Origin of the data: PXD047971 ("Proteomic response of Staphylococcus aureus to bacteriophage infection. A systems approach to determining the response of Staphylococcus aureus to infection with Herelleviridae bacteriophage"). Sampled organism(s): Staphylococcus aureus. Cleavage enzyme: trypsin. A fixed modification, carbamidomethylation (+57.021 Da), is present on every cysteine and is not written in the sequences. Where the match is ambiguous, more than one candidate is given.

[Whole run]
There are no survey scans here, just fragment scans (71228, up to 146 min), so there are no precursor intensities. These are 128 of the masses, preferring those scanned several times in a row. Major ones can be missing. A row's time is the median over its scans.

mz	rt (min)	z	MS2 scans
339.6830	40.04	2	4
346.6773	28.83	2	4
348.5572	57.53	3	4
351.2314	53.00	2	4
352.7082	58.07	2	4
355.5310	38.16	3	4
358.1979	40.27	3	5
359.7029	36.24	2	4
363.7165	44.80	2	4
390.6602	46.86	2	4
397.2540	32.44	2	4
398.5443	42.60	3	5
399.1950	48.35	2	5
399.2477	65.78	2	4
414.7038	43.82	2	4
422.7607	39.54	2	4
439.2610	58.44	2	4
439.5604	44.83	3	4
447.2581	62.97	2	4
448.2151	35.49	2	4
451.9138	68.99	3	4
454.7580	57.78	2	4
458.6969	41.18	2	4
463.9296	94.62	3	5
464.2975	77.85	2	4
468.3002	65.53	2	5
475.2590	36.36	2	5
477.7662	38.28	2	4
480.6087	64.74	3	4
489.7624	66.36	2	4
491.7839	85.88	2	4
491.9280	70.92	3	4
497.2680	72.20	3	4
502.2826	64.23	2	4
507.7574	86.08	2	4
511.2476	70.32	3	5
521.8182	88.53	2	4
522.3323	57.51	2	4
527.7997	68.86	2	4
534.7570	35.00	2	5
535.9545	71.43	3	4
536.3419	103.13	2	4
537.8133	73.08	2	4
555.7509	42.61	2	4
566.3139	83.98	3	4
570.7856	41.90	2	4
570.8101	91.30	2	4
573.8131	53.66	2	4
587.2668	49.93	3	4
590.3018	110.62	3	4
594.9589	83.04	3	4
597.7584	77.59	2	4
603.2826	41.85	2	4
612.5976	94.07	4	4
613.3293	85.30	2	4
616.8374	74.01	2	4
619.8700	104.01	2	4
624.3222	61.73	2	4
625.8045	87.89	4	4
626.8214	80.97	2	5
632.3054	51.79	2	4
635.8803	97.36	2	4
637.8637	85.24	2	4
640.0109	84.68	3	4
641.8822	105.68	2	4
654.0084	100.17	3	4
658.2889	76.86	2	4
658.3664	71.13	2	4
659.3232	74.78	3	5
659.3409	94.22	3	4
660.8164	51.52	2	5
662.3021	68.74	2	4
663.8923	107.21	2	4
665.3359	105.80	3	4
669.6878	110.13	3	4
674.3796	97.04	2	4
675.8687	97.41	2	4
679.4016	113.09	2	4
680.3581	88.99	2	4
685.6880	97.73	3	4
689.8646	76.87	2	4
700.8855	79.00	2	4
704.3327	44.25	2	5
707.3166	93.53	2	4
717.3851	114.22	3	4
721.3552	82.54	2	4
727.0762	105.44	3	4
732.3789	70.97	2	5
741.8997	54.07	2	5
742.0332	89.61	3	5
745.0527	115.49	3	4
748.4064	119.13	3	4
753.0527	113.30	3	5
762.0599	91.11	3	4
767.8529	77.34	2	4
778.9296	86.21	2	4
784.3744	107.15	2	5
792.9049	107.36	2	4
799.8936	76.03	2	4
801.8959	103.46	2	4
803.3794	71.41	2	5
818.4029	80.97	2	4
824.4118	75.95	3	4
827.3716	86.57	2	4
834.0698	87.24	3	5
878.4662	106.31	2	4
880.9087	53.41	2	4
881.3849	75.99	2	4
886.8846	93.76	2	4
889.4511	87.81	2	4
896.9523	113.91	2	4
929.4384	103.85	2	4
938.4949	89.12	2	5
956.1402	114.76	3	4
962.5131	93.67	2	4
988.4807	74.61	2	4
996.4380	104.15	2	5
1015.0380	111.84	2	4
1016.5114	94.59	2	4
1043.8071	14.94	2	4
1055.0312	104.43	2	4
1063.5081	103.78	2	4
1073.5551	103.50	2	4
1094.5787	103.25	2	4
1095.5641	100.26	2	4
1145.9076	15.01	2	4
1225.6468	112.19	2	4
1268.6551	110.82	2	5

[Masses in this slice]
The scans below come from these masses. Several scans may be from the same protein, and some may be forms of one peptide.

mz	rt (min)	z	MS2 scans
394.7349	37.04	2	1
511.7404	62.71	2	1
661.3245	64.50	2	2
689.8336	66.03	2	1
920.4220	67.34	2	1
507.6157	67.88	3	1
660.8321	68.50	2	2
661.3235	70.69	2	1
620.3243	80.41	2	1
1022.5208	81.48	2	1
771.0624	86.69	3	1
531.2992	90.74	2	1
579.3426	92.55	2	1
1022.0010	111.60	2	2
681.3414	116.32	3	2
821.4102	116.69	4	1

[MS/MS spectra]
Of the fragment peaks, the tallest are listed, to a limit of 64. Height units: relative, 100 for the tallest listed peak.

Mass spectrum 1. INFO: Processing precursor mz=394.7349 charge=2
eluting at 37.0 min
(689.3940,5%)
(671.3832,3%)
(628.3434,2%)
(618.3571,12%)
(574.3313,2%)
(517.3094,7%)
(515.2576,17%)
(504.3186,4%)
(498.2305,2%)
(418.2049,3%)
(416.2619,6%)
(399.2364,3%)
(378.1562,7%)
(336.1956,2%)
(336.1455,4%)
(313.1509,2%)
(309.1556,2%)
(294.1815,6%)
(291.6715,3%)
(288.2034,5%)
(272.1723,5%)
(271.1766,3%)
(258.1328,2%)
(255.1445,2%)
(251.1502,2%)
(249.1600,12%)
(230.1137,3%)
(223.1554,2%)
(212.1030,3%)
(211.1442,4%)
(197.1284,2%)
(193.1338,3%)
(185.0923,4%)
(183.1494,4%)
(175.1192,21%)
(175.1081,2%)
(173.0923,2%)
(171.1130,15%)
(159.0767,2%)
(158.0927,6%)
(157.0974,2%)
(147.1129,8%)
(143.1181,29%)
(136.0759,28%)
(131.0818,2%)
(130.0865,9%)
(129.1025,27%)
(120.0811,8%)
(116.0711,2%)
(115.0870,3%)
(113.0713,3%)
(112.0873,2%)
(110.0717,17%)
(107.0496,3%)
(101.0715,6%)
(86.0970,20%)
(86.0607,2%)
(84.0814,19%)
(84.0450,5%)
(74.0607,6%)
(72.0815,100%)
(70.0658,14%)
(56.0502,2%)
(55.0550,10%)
Peak assignments: y1 +R = 175.1192 | y2 +L = 288.2034 | y3 +Q = 416.2619 | y4 +T = 517.3094 | y5 +T = 618.3571 | y6 +A = 689.3940 | b2 +VA = 171.1130 | y1-NH3 = 158.0927 | y2-NH3 = 271.1766 | y3-NH3 = 399.2364 | y6-H2O = 671.3832 | y6-H2O++ = 336.1956 | a2 = 143.1181 | internal-AT = 173.0923 | internal-TQ-H2O = 212.1030 | internal-TQ = 230.1137 | imm V = 72.0815 | imm T = 74.0607 | imm Q-NH3 = 84.0450 | imm L/I = 86.0970 | imm Q = 101.0715 | imm R-NH3 = 112.0873
First choice: VATTQLR (very high, 99%)
Source protein: Putative universal stress protein SAV1710 (SAV1710, Q99TF3)

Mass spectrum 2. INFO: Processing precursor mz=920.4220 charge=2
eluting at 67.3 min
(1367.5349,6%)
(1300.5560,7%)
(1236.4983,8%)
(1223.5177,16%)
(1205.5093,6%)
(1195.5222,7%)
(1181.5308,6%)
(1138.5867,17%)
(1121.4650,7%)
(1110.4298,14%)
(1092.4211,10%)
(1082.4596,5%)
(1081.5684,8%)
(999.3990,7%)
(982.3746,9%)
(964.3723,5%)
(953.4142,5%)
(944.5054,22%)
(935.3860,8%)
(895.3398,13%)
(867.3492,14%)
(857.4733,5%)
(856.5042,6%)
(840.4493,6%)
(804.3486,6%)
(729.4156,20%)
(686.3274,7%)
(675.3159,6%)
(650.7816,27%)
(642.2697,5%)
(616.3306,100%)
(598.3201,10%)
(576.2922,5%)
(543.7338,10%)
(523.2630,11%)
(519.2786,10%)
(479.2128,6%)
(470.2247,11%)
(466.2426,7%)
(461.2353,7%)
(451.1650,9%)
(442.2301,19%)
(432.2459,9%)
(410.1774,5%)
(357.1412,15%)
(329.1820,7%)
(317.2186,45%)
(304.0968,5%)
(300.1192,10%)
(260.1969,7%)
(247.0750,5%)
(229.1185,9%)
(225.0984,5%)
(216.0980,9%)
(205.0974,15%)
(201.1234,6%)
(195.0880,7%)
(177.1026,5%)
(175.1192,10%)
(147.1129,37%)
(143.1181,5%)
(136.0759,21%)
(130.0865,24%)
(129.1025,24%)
Peak assignments: y1 +K = 147.1129 | y2 +L = 260.1969 | y3 +G = 317.2186 | y4 +D = 432.2459 | y5 +S = 519.2786 | y6 +P = 616.3306 | y7 +L = 729.4156 | y8 +Q = 857.4733 | y9 +S = 944.5054 | y10 +H = 1081.5684 | y11 +G = 1138.5867 | b2 +FG = 205.0974 | b4 +MD = 451.1650 | b8 = 895.3398 | b9 +S = 982.3746 | b10 +Q = 1110.4298 | b11 +L = 1223.5177 | y1-H2O = 129.1025 | y1-NH3 = 130.0865 | y6-H2O = 598.3201 | y8-NH3 = 840.4493 | y13-NH3++ = 686.3274 | b10-H2O = 1092.4211 | b11-H2O = 1205.5093 | a2 = 177.1026 | a8 = 867.3492 | a11 = 1195.5222 | internal-GH = 195.0880 | internal-SQ = 216.0980 | internal-HS = 225.0984 | internal-MD = 247.0750 | internal-PSD = 300.1192 | internal-GMD = 304.0968 | internal-SQL = 329.1820 | internal-PSDG = 357.1412 | internal-GHSQ = 410.1774 | internal-HSQL = 466.2426 | internal-PSDGL = 470.2247 | imm Y = 136.0759
First choice: FGMDSYGHSQLPSDGLK at M+1 (very high, 99%)
Source protein: RsbU (rsbU, Q6XZ91)

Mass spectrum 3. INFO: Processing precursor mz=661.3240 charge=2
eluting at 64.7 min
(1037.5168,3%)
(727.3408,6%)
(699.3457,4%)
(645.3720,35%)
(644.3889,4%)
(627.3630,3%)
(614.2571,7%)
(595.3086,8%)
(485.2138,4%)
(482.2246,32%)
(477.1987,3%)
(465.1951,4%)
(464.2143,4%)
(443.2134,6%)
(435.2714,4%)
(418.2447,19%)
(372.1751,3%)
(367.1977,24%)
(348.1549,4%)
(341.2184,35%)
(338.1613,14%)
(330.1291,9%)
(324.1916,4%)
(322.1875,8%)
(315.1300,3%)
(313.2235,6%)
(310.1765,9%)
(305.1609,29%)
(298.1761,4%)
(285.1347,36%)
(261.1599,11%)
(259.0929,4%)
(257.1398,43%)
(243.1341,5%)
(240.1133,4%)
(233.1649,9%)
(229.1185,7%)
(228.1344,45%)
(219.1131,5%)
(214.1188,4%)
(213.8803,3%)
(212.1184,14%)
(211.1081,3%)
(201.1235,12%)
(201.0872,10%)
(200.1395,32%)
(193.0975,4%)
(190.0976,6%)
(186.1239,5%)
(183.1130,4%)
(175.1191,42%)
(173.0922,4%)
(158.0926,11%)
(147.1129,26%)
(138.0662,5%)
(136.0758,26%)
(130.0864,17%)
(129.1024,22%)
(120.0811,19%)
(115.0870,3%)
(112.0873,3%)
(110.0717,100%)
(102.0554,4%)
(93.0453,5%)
Peak assignments: no assignments
First choice: none found

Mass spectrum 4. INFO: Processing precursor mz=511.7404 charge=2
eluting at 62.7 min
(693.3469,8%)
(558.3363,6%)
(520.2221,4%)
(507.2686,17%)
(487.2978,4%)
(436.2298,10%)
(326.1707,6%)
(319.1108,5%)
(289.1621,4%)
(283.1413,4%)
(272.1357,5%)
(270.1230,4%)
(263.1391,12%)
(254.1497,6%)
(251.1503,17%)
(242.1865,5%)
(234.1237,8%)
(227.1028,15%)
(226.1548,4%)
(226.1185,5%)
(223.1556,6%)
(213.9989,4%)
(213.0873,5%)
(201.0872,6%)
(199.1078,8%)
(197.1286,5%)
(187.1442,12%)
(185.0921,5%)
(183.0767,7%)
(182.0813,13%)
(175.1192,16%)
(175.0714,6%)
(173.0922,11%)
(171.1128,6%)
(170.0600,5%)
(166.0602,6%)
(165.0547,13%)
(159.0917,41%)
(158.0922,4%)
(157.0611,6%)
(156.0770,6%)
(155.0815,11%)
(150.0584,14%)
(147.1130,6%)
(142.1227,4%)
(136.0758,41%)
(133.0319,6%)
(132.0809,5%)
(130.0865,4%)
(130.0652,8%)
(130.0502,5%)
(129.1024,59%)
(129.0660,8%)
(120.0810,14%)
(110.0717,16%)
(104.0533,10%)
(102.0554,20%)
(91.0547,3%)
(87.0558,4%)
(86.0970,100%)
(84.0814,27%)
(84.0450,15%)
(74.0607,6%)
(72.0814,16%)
Peak assignments: y1 +R = 175.1192 | y2 +N = 289.1621 | y3 +F = 436.2298 | y4 +A = 507.2686 | y5 +W = 693.3469 | b2 +EA = 201.0872 | y1-NH3 = 158.0922 | y2-NH3 = 272.1357 | b2-H2O = 183.0767 | a1 = 102.0554 | a2 = 173.0922 | imm E-H2O = 84.0450 | imm N = 87.0558 | imm F = 120.0810 | imm W = 159.0917
First choice: EAEWAFNR (high, 95%)
Source protein: Putative universal stress protein SAV1710 (SAV1710, Q99TF3)

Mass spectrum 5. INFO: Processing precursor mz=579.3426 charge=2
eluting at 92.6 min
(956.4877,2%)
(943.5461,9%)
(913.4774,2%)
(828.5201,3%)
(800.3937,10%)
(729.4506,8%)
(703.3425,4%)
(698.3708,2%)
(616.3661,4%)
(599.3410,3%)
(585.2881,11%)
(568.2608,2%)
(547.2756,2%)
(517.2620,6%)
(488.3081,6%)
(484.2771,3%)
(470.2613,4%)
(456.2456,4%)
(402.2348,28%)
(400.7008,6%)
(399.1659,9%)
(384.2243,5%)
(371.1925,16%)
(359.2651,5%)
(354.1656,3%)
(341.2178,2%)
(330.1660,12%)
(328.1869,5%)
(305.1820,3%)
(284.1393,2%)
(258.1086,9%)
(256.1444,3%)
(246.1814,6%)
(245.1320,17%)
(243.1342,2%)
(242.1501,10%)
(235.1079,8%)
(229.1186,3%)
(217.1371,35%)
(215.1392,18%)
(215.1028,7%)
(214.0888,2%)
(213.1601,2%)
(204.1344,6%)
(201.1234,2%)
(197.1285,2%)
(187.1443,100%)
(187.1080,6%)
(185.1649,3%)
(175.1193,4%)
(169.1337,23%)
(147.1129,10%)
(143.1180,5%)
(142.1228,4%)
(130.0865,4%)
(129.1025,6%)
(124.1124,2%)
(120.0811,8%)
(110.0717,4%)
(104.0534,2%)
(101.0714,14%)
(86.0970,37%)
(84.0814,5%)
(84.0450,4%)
Peak assignments: y1 +K = 147.1129 | y2 +V = 246.1814 | y3 +I = 359.2651 | y4 +E = 488.3081 | y5 +Q = 616.3661 | y6 +L = 729.4506 | y7 +V = 828.5201 | y8 +D = 943.5461 | b2 +TL = 215.1392 | b3 +D = 330.1660 | y1-H2O = 129.1025 | y1-NH3 = 130.0865 | y5-NH3 = 599.3410 | b2-H2O = 197.1285 | a2 = 187.1443 | internal-VL-CO = 185.1649 | internal-DV-CO = 187.1080 | internal-LD-CO = 201.1234 | internal-VL = 213.1601 | internal-DV = 215.1028 | internal-LD = 229.1186 | internal-LQ = 242.1501 | internal-EI = 243.1342 | internal-QE = 258.1086 | internal-LDV = 328.1869 | internal-VLQ = 341.2178 | internal-LQE = 371.1925 | internal-DVLQ = 456.2456 | internal-VLQE = 470.2613 | internal-LQEI = 484.2771 | imm E-H2O = 84.0450 | imm K-NH3 = 84.0814 | imm L/I = 86.0970 | imm Q = 101.0714
First choice: TLDVLQEIVK (very high, 99%)
Source protein: RsbU (rsbU, Q6XZ91)

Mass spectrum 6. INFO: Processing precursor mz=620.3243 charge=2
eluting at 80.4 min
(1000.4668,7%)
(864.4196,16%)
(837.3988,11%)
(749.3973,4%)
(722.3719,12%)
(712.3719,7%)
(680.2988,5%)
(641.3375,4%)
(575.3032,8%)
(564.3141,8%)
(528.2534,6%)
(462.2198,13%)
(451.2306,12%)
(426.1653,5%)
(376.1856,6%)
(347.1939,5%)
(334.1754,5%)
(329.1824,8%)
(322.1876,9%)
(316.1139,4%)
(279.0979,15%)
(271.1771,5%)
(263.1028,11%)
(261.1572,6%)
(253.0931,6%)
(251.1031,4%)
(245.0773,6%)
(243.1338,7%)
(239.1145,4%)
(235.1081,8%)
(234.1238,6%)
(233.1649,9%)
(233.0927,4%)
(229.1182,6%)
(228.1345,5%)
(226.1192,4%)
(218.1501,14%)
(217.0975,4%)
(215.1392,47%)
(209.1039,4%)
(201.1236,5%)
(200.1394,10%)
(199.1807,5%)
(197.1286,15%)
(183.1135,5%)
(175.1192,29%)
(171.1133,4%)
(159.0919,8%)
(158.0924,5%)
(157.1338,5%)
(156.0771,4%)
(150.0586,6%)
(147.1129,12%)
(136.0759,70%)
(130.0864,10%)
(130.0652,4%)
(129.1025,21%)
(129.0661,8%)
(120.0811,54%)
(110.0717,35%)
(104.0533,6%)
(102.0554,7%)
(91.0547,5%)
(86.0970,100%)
Peak assignments: y1 +M = 150.0586 | b3 +LAH = 322.1876 | b4 +E = 451.2306 | b5 +I = 564.3141 | b7 +NA = 749.3973 | b8 +D = 864.4196 | a2 = 157.1338 | imm L/I = 86.0970 | imm E = 102.0554 | imm M = 104.0533 | imm H = 110.0717
First choice: LAHEINADLIM (high, 85%)
Source protein: Putative universal stress protein SAV1710 (SAV1710, Q99TF3)

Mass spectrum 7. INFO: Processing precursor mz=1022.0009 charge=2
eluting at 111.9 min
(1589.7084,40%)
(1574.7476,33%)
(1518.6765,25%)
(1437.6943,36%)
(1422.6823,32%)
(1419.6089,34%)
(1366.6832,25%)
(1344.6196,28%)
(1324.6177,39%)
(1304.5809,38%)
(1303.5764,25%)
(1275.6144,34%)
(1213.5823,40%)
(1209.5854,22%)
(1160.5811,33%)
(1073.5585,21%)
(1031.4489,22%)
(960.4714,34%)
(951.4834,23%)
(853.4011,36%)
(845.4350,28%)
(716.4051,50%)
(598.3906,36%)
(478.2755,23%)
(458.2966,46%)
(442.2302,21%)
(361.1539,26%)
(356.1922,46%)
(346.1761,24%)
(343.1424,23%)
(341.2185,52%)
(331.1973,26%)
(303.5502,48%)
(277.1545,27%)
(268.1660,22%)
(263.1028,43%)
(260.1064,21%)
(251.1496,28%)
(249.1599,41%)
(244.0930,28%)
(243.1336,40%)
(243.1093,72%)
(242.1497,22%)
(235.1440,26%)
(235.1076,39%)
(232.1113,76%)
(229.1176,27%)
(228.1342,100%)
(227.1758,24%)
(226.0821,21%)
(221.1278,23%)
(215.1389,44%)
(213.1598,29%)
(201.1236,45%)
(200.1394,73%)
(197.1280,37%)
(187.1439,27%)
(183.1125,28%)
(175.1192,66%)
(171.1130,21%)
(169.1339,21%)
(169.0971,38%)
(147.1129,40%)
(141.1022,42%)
Peak assignments: y1 +R = 175.1192 | y11 = 1304.5809 | y12 +D = 1419.6089 | y13 +V = 1518.6765 | y14 +A = 1589.7084 | b2 +NI = 228.1342 | b3 +L = 341.2185 | a2 = 200.1394
First choice: NILIAVDGSHEAEWAFN(+0.98)R (moderate, 75%)
Source protein: Putative universal stress protein SAV1710 (SAV1710, Q99TF3), if the peptide is right

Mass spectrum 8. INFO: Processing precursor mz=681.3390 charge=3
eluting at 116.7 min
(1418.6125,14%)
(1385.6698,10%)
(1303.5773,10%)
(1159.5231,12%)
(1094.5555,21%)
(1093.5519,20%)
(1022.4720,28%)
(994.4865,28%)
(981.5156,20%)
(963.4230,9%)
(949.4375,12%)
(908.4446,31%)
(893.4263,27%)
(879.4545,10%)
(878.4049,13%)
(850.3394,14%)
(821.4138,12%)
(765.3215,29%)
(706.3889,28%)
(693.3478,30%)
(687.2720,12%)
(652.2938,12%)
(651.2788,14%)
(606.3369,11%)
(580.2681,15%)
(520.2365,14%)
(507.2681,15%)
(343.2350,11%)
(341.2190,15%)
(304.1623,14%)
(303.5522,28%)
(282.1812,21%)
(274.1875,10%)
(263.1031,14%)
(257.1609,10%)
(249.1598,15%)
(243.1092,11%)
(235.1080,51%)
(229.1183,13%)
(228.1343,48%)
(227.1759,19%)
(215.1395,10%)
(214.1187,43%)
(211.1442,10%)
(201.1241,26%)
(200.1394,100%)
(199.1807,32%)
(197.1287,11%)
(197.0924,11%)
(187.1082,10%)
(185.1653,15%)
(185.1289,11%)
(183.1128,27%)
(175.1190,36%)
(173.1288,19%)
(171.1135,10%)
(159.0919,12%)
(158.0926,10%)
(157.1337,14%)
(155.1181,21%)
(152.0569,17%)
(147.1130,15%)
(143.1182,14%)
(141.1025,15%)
Relative to scan 4, this peptide measures about 1019.53 Da heavier. Shared peaks include scan 4's y1, y4 and y5.
Peak assignments: y1 +R = 175.1190 | y4 +AFN = 507.2681 | y5 +W = 693.3478 | y7 +AE = 893.4263 | y8 +E = 1022.4720 | y9 +H = 1159.5231 | y9++ = 580.2681 | y11 +GS = 1303.5773 | y11++ = 652.2938 | y12 +D = 1418.6125 | b2 +NI = 228.1343 | b3 +L = 341.2190 | y1-NH3 = 158.0926 | a2 = 200.1394 | imm W = 159.0919
First choice: NILIAVDGSHEAEWAFNR (very high, 99%)
Source protein: Putative universal stress protein SAV1710 (SAV1710, Q99TF3)

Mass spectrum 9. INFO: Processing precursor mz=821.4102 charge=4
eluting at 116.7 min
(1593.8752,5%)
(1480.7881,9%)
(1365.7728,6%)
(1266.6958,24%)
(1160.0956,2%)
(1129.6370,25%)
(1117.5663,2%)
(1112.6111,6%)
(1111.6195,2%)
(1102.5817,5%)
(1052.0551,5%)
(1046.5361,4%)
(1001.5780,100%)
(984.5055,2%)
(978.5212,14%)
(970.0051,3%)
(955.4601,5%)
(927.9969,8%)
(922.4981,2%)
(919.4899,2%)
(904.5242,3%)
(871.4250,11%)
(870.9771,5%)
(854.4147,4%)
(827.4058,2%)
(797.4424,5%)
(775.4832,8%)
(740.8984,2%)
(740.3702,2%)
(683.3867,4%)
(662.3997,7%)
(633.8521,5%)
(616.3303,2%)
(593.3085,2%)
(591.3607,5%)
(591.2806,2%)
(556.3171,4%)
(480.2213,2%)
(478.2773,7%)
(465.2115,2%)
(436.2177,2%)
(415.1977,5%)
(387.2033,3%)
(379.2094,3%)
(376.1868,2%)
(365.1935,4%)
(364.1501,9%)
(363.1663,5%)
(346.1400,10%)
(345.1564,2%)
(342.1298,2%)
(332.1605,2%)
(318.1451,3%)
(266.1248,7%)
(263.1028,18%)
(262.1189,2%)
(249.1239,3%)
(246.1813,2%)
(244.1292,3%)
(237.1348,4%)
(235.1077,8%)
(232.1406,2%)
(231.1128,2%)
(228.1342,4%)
Peak assignments: no assignments
First choice: no peptide assigned

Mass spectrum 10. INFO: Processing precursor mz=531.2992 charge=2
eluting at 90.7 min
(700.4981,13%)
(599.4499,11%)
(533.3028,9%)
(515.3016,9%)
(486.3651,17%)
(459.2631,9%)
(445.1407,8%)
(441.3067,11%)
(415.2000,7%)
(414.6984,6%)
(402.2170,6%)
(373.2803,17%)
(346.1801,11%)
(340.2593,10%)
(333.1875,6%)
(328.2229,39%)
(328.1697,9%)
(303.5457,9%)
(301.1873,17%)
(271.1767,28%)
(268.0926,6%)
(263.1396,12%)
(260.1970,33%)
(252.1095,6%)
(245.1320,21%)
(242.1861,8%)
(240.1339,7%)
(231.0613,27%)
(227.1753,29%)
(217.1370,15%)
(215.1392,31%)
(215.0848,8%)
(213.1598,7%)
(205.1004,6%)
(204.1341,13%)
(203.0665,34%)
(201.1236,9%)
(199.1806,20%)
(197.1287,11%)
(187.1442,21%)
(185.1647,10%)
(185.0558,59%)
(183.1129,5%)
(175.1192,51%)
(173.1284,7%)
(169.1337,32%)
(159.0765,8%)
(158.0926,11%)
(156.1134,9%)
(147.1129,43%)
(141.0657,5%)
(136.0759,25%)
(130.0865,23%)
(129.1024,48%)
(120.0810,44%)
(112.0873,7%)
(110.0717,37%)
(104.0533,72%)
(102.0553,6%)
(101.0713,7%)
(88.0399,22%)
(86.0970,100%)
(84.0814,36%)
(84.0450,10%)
Peak assignments: y1 +K = 147.1129 | y2 +I = 260.1970 | y3 +I = 373.2803 | y4 +L = 486.3651 | y5 +I = 599.4499 | y6 +T = 700.4981 | b2 +DD = 231.0613 | y1-H2O = 129.1024 | y1-NH3 = 130.0865 | y2-H2O = 242.1861 | b4-H2O = 445.1407 | a1 = 88.0399 | a2 = 203.0665 | internal-MTI-H2O = 328.1697 | internal-TIL = 328.2229 | internal-ILI = 340.2593 | internal-MTI = 346.1801 | internal-TILI = 441.3067 | internal-MTIL = 459.2631 | imm K-NH3 = 84.0814 | imm L/I = 86.0970 | imm M = 104.0533
First choice: DDMTILIIK (very high, 99%)
Source protein: RsbU (rsbU, Q6XZ91)

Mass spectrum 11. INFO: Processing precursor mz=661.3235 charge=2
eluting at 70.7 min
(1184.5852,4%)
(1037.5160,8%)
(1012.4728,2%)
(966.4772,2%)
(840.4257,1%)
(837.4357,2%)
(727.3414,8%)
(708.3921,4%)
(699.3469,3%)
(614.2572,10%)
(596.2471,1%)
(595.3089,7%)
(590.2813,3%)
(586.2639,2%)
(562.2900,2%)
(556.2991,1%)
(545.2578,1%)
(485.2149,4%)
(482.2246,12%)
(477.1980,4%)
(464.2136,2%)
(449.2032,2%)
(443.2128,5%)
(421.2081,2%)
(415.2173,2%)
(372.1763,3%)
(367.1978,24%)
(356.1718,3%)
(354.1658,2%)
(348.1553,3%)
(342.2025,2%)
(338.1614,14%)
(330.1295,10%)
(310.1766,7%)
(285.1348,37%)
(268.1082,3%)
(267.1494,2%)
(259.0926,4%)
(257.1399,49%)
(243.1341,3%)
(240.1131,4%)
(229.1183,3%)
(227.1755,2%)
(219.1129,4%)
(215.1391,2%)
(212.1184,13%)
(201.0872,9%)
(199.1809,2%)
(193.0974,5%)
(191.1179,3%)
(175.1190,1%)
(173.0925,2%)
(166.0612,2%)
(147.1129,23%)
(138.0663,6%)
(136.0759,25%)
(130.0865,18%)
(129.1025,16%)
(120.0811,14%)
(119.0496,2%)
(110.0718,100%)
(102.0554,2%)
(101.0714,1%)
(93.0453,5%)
Peak assignments: y1 +K = 147.1129 | y2 +Y = 310.1766 | y3 +G = 367.1978 | y4 +N(+0.98) = 482.2246 | y5 +L = 595.3089 | y6 +L = 708.3921 | y7 +E = 837.4357 | y8 +E = 966.4772 | y9 +A = 1037.5160 | y10 +F = 1184.5852 | b2 +HF = 285.1348 | b3 +A = 356.1718 | b4 +E = 485.2149 | b5 +E = 614.2572 | b6 +L = 727.3414 | b7 +L = 840.4257 | b9 +N(+0.98)G = 1012.4728 | y1-H2O = 129.1025 | y1-NH3 = 130.0865 | y4-H2O = 464.2136 | b3-H2O = 338.1614 | b5-H2O = 596.2471 | a2 = 257.1399 | a5 = 586.2639 | a6 = 699.3469 | internal-AE-CO = 173.0925 | internal-FA-CO = 191.1179 | internal-LL-CO = 199.1809 | internal-AE = 201.0872 | internal-EL-CO = 215.1391 | internal-FA = 219.1129 | internal-LL = 227.1755 | internal-LN(+0.98) = 229.1183 | internal-EL = 243.1341 | internal-EE = 259.0926 | internal-AEE = 330.1295 | internal-LLN(+0.98) = 342.2025 | internal-FAE = 348.1553 | internal-EEL-H2O = 354.1658 | internal-EEL = 372.1763 | internal-AEEL = 443.2128 | internal-LN(+0.98)GY = 449.2032 | internal-FAEE = 477.1980 | imm E = 102.0554 | imm H = 110.0718 | imm F = 120.0811 | imm Y = 136.0759
First choice: HFAEELLN(+0.98)GYK (very high, 99%)
Source protein: Putative universal stress protein SAV1710 (SAV1710, Q99TF3)

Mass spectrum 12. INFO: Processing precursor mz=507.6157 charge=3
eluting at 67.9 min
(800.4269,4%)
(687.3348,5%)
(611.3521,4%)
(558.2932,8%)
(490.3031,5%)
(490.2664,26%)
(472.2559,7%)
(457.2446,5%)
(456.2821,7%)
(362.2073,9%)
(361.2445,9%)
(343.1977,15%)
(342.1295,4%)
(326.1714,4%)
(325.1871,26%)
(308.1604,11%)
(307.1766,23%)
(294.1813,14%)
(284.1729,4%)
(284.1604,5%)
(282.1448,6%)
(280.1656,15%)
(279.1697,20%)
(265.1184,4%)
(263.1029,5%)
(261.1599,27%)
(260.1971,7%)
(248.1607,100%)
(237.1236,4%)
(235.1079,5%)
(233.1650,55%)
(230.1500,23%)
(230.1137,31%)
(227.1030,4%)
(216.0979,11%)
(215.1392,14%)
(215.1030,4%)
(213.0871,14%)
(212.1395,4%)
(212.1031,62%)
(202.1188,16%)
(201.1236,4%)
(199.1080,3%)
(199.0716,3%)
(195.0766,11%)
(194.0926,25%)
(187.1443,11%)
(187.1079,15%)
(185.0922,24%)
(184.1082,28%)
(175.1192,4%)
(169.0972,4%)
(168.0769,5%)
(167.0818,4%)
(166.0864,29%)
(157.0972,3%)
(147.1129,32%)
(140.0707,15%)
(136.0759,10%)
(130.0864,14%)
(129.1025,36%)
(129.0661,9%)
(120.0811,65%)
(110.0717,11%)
Peak assignments: y1 +K = 147.1129 | y2 +H = 284.1729 | y5 +VDI = 611.3521 | b3 +KDV = 343.1977 | b4 +L = 456.2821 | y1-H2O = 129.1025 | y1-NH3 = 130.0864 | b2-NH3 = 227.1030 | b3-H2O = 325.1871 | b3-NH3 = 326.1714 | imm H = 110.0717
First choice: KDVLPEDIVDIHK (high, 90%)
Source protein: RsbU (rsbU, Q6XZ91)

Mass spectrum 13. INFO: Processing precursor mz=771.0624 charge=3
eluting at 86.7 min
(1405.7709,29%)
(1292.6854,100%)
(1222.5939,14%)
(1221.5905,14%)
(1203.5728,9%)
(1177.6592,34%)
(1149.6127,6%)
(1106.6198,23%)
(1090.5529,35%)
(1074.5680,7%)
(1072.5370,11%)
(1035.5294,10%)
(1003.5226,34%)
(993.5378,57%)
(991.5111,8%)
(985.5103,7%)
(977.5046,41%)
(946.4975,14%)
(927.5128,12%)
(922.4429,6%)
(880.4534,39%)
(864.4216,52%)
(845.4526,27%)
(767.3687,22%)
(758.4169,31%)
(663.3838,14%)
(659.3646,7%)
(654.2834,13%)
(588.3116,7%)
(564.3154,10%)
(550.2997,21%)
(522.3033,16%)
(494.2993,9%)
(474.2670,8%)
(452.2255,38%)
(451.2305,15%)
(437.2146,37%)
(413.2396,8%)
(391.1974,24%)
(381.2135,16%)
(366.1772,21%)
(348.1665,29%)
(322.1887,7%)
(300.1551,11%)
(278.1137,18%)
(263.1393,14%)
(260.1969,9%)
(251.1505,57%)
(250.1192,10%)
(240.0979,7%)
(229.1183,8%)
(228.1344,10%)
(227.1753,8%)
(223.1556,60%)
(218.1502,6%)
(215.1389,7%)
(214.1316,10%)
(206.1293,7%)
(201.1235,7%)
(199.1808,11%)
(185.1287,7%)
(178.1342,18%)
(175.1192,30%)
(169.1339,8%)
Relative to scan 6, the neutral mass is about 1071.53 Da heavier. The peaks in common include scan 6's b3, b4, b5 and b8. Shifted by that mass: scan 6's y1 to 1221.5905 (y12 here).
Peak assignments: y1 +R = 175.1192 | y4 +AVE = 474.2670 | y5 +N = 588.3116 | y7 +GL = 758.4169 | y8 +S = 845.4526 | y9 +T = 946.4975 | y10 +G = 1003.5226 | y11 +S = 1090.5529 | y12 +M = 1221.5905 | b2 +LA = 185.1287 | b3 +H = 322.1887 | b4 +E = 451.2305 | b5 +I = 564.3154 | b8 +NAD = 864.4216 | b9 +L = 977.5046 | y10-H2O = 985.5103 | y11-H2O = 1072.5370 | y12-H2O = 1203.5728 | internal-ADL = 300.1551 | internal-ADLI = 413.2396 | y12 13C = 1222.5939
First choice: LAHEINADLIMSGTSGLNAVER (very high, 99%)
Source protein: Putative universal stress protein SAV1710 (SAV1710, Q99TF3)
Likely interfering peptide: HLDAIIILSDYNR/2 at m/z 771.92, with b2 = 251.1505 | b3 = 366.1772 | b4 = 437.2146 | y3 = 452.2255 | b5 = 550.2997 | y5 = 654.2834 | b6 = 663.3838 | y6 = 767.3687 | y7 = 880.4534 | y8 = 993.5378 | y9 = 1106.6198 | y10 = 1177.6592 | y11 = 1292.6854 | y12 = 1405.7709

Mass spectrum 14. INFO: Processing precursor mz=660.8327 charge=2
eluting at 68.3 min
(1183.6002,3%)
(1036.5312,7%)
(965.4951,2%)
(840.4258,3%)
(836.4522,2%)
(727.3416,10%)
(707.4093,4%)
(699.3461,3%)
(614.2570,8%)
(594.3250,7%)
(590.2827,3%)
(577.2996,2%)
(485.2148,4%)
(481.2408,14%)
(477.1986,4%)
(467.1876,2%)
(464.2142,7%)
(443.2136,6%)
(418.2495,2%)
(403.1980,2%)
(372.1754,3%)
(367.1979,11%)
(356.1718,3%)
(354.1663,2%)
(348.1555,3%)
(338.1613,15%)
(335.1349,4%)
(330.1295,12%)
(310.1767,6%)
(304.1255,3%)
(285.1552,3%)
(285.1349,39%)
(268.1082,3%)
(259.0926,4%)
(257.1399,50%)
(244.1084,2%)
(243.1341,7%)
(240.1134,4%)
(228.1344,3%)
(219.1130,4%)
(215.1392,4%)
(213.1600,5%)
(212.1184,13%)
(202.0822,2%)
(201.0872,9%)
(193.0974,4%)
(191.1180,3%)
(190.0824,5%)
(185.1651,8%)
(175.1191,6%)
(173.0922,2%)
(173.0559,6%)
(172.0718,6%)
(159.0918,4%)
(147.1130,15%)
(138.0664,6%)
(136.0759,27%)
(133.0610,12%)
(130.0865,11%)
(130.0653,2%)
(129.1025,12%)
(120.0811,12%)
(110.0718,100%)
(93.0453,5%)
Against scan 11, this peptide measures about 0.98 Da lighter. Shared peaks include that scan's b3, b4, b5, b6, b7, y1, y2 and y3. Shifted by that mass: that scan's y4 to 481.2408, y5 to 594.3250, y6 to 707.4093, y7 to 836.4522, y8 to 965.4951.
Peak assignments: y1 +K = 147.1130 | y2 +Y = 310.1767 | y3 +G = 367.1979 | y4 +N = 481.2408 | y5 +L = 594.3250 | y6 +L = 707.4093 | y7 +E = 836.4522 | y8 +E = 965.4951 | y9 +A = 1036.5312 | y10 +F = 1183.6002 | b2 +HF = 285.1349 | b3 +A = 356.1718 | b4 +E = 485.2148 | b5 +E = 614.2570 | b6 +L = 727.3416 | b7 +L = 840.4258 | y1-H2O = 129.1025 | y1-NH3 = 130.0865 | y4-NH3 = 464.2142 | y5-NH3 = 577.2996 | b3-H2O = 338.1613 | a2 = 257.1399 | a6 = 699.3461 | internal-NG = 172.0718 | internal-AE-CO = 173.0922 | internal-FA-CO = 191.1180 | internal-AE = 201.0872 | internal-EL-CO = 215.1392 | internal-FA = 219.1130 | internal-LN = 228.1344 | internal-EL = 243.1341 | internal-EE = 259.0926 | internal-LNG = 285.1552 | internal-AEE = 330.1295 | internal-NGY = 335.1349 | internal-FAE = 348.1555 | internal-EEL-H2O = 354.1663 | internal-EEL = 372.1754 | internal-AEEL = 443.2136 | internal-FAEE = 477.1986 | imm H = 110.0718 | imm F = 120.0811 | imm Y = 136.0759
First choice: HFAEELLNGYK (very high, 99%)
Source protein: Putative universal stress protein SAV1710 (SAV1710, Q99TF3)

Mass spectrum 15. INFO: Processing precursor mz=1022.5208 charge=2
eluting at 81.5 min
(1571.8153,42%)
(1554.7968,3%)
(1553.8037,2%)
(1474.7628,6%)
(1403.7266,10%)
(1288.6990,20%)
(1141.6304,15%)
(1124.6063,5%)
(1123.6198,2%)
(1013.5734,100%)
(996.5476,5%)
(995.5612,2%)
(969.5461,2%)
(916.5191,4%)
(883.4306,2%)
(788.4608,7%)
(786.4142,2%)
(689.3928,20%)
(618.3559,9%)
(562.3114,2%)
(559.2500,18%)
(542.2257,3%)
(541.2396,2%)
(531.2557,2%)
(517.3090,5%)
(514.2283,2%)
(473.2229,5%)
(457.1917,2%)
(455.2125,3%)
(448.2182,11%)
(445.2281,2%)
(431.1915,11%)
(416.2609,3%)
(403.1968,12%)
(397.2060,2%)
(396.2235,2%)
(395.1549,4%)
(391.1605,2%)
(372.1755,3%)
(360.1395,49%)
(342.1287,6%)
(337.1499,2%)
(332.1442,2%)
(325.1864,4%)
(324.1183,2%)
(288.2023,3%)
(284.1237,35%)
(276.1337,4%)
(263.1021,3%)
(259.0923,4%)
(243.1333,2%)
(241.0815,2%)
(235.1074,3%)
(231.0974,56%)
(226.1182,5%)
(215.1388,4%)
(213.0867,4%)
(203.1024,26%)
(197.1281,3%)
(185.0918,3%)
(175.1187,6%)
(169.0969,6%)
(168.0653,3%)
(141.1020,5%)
Relative to scan 1, the neutral mass is about 1255.57 Da heavier. Recurring here: that scan's y1, y2, y3, y4, y5 and y6.
Peak assignments: y1 +R = 175.1187 | y2 +L = 288.2023 | y3 +Q = 416.2609 | y4 +T = 517.3090 | y5 +T = 618.3559 | y6 +A = 689.3928 | y7 +V = 788.4608 | y8 +Q = 916.5191 | y9 +P = 1013.5734 | y10 +Q = 1141.6304 | y11 +F = 1288.6990 | y12 +D = 1403.7266 | y13 +A = 1474.7628 | y14 +P = 1571.8153 | y14++ = 786.4142 | b2 +TE = 231.0974 | b3 +E = 360.1395 | b4 +L = 473.2229 | y9-H2O = 995.5612 | y9-NH3 = 996.5476 | y10-H2O = 1123.6198 | y10-NH3 = 1124.6063 | y10-H2O++ = 562.3114 | y14-H2O = 1553.8037 | y14-NH3 = 1554.7968 | b2-H2O = 213.0867 | b3-H2O = 342.1287 | b4-H2O = 455.2125 | a2 = 203.1024 | a3 = 332.1442 | a4 = 445.2281 | internal-PA-CO = 141.1020 | internal-PA = 169.0969 | internal-EL-CO = 215.1388 | internal-QP = 226.1182 | internal-DF-CO = 235.1074 | internal-EE-H2O = 241.0815 | internal-EL = 243.1333 | internal-EE = 259.0923 | internal-DF = 263.1021 | internal-FQ = 276.1337 | internal-PAD = 284.1237 | internal-PQV = 325.1864 | internal-EEL = 372.1755 | internal-DFQ = 391.1605 | internal-PQVA = 396.2235 | internal-LPAD = 397.2060 | internal-PADF = 431.1915 | internal-PADFQ = 559.2500
First choice: TEELPADFQPQVATTQLR (very high, 99%)
Source protein: Putative universal stress protein SAV1710 (SAV1710, Q99TF3)

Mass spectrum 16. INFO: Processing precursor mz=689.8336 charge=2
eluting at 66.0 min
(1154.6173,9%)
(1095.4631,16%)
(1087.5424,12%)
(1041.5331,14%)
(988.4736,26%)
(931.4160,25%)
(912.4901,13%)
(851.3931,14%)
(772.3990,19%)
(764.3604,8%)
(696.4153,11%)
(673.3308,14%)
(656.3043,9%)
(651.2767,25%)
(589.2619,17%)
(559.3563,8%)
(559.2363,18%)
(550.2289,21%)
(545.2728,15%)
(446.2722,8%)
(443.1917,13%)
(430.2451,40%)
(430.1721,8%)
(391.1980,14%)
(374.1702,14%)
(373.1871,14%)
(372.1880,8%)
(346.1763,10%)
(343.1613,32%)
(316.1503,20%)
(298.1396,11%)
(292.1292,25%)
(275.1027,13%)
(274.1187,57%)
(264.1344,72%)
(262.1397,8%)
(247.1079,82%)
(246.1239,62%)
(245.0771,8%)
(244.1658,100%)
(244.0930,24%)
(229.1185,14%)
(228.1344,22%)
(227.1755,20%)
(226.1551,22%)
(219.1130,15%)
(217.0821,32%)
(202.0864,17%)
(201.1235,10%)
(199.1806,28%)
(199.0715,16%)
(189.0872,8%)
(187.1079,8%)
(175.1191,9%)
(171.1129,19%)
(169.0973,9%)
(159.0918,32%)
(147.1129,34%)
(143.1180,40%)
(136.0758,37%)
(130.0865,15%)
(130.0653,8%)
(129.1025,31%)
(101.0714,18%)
Peak assignments: y1 +K = 147.1129 | y2 +D = 262.1397 | y4 +CQ = 550.2289 | y5 +T = 651.2767 | y6 +L = 764.3604 | y7 +S = 851.3931 | y9 +DE = 1095.4631 | b2 +GL = 171.1129 | y1-H2O = 129.1025 | y1-NH3 = 130.0865 | y3-H2O = 372.1880 | y6-NH3++ = 374.1702 | a2 = 143.1180 | imm Q = 101.0714
First choice: GLIDESLTCQDK (high, 90%)
Source protein: RsbU (rsbU, Q6XZ91)
Likely interfering peptide: QYVSEVQDWPK/2 at m/z 689.84, with y2 = 244.1658 | b2 = 292.1292 | b3 = 391.1980 | y3 = 430.2451 | y4 = 545.2728 | y5 = 673.3308 | y6 = 772.3990 | y8 = 988.4736 | y9 = 1087.5424

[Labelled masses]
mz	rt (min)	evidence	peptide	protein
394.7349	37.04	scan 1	VATTQLR	SAV1710
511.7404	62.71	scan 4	EAEWAFNR	SAV1710
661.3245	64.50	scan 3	not assigned	-
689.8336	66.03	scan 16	GLIDESLTCQDK	rsbU
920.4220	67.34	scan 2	FGMDSYGHSQLPSDGLK at M+1	rsbU
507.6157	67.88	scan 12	KDVLPEDIVDIHK	rsbU
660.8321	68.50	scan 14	HFAEELLNGYK	SAV1710
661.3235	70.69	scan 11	HFAEELLN(+0.98)GYK	SAV1710
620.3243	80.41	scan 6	LAHEINADLIM	SAV1710
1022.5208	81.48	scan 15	TEELPADFQPQVATTQLR	SAV1710
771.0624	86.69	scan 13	LAHEINADLIMSGTSGLNAVER	SAV1710
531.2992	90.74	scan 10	DDMTILIIK	rsbU
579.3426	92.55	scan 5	TLDVLQEIVK	rsbU
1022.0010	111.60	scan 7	NILIAVDGSHEAEWAFN(+0.98)R (uncertain)	SAV1710, if the peptide is right
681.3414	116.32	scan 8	NILIAVDGSHEAEWAFNR	SAV1710
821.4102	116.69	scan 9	not assigned	-

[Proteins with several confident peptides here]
- Scans 1, 4, 6, 8, 11, 13, 14 and 15: 7 peptides of Putative universal stress protein SAV1710 (SAV1710, Q99TF3). These scans cover residues 6-23, 62-72, 100-121 and 144-161 of its 166 residues. Scan 7 may belong here too.
- Scans 2, 5, 10, 12 and 16: 5 peptides of RsbU (rsbU, Q6XZ91). These scans cover residues 10-21, 38-50, 66-75, 169-185 and 322-330 of its 333 residues.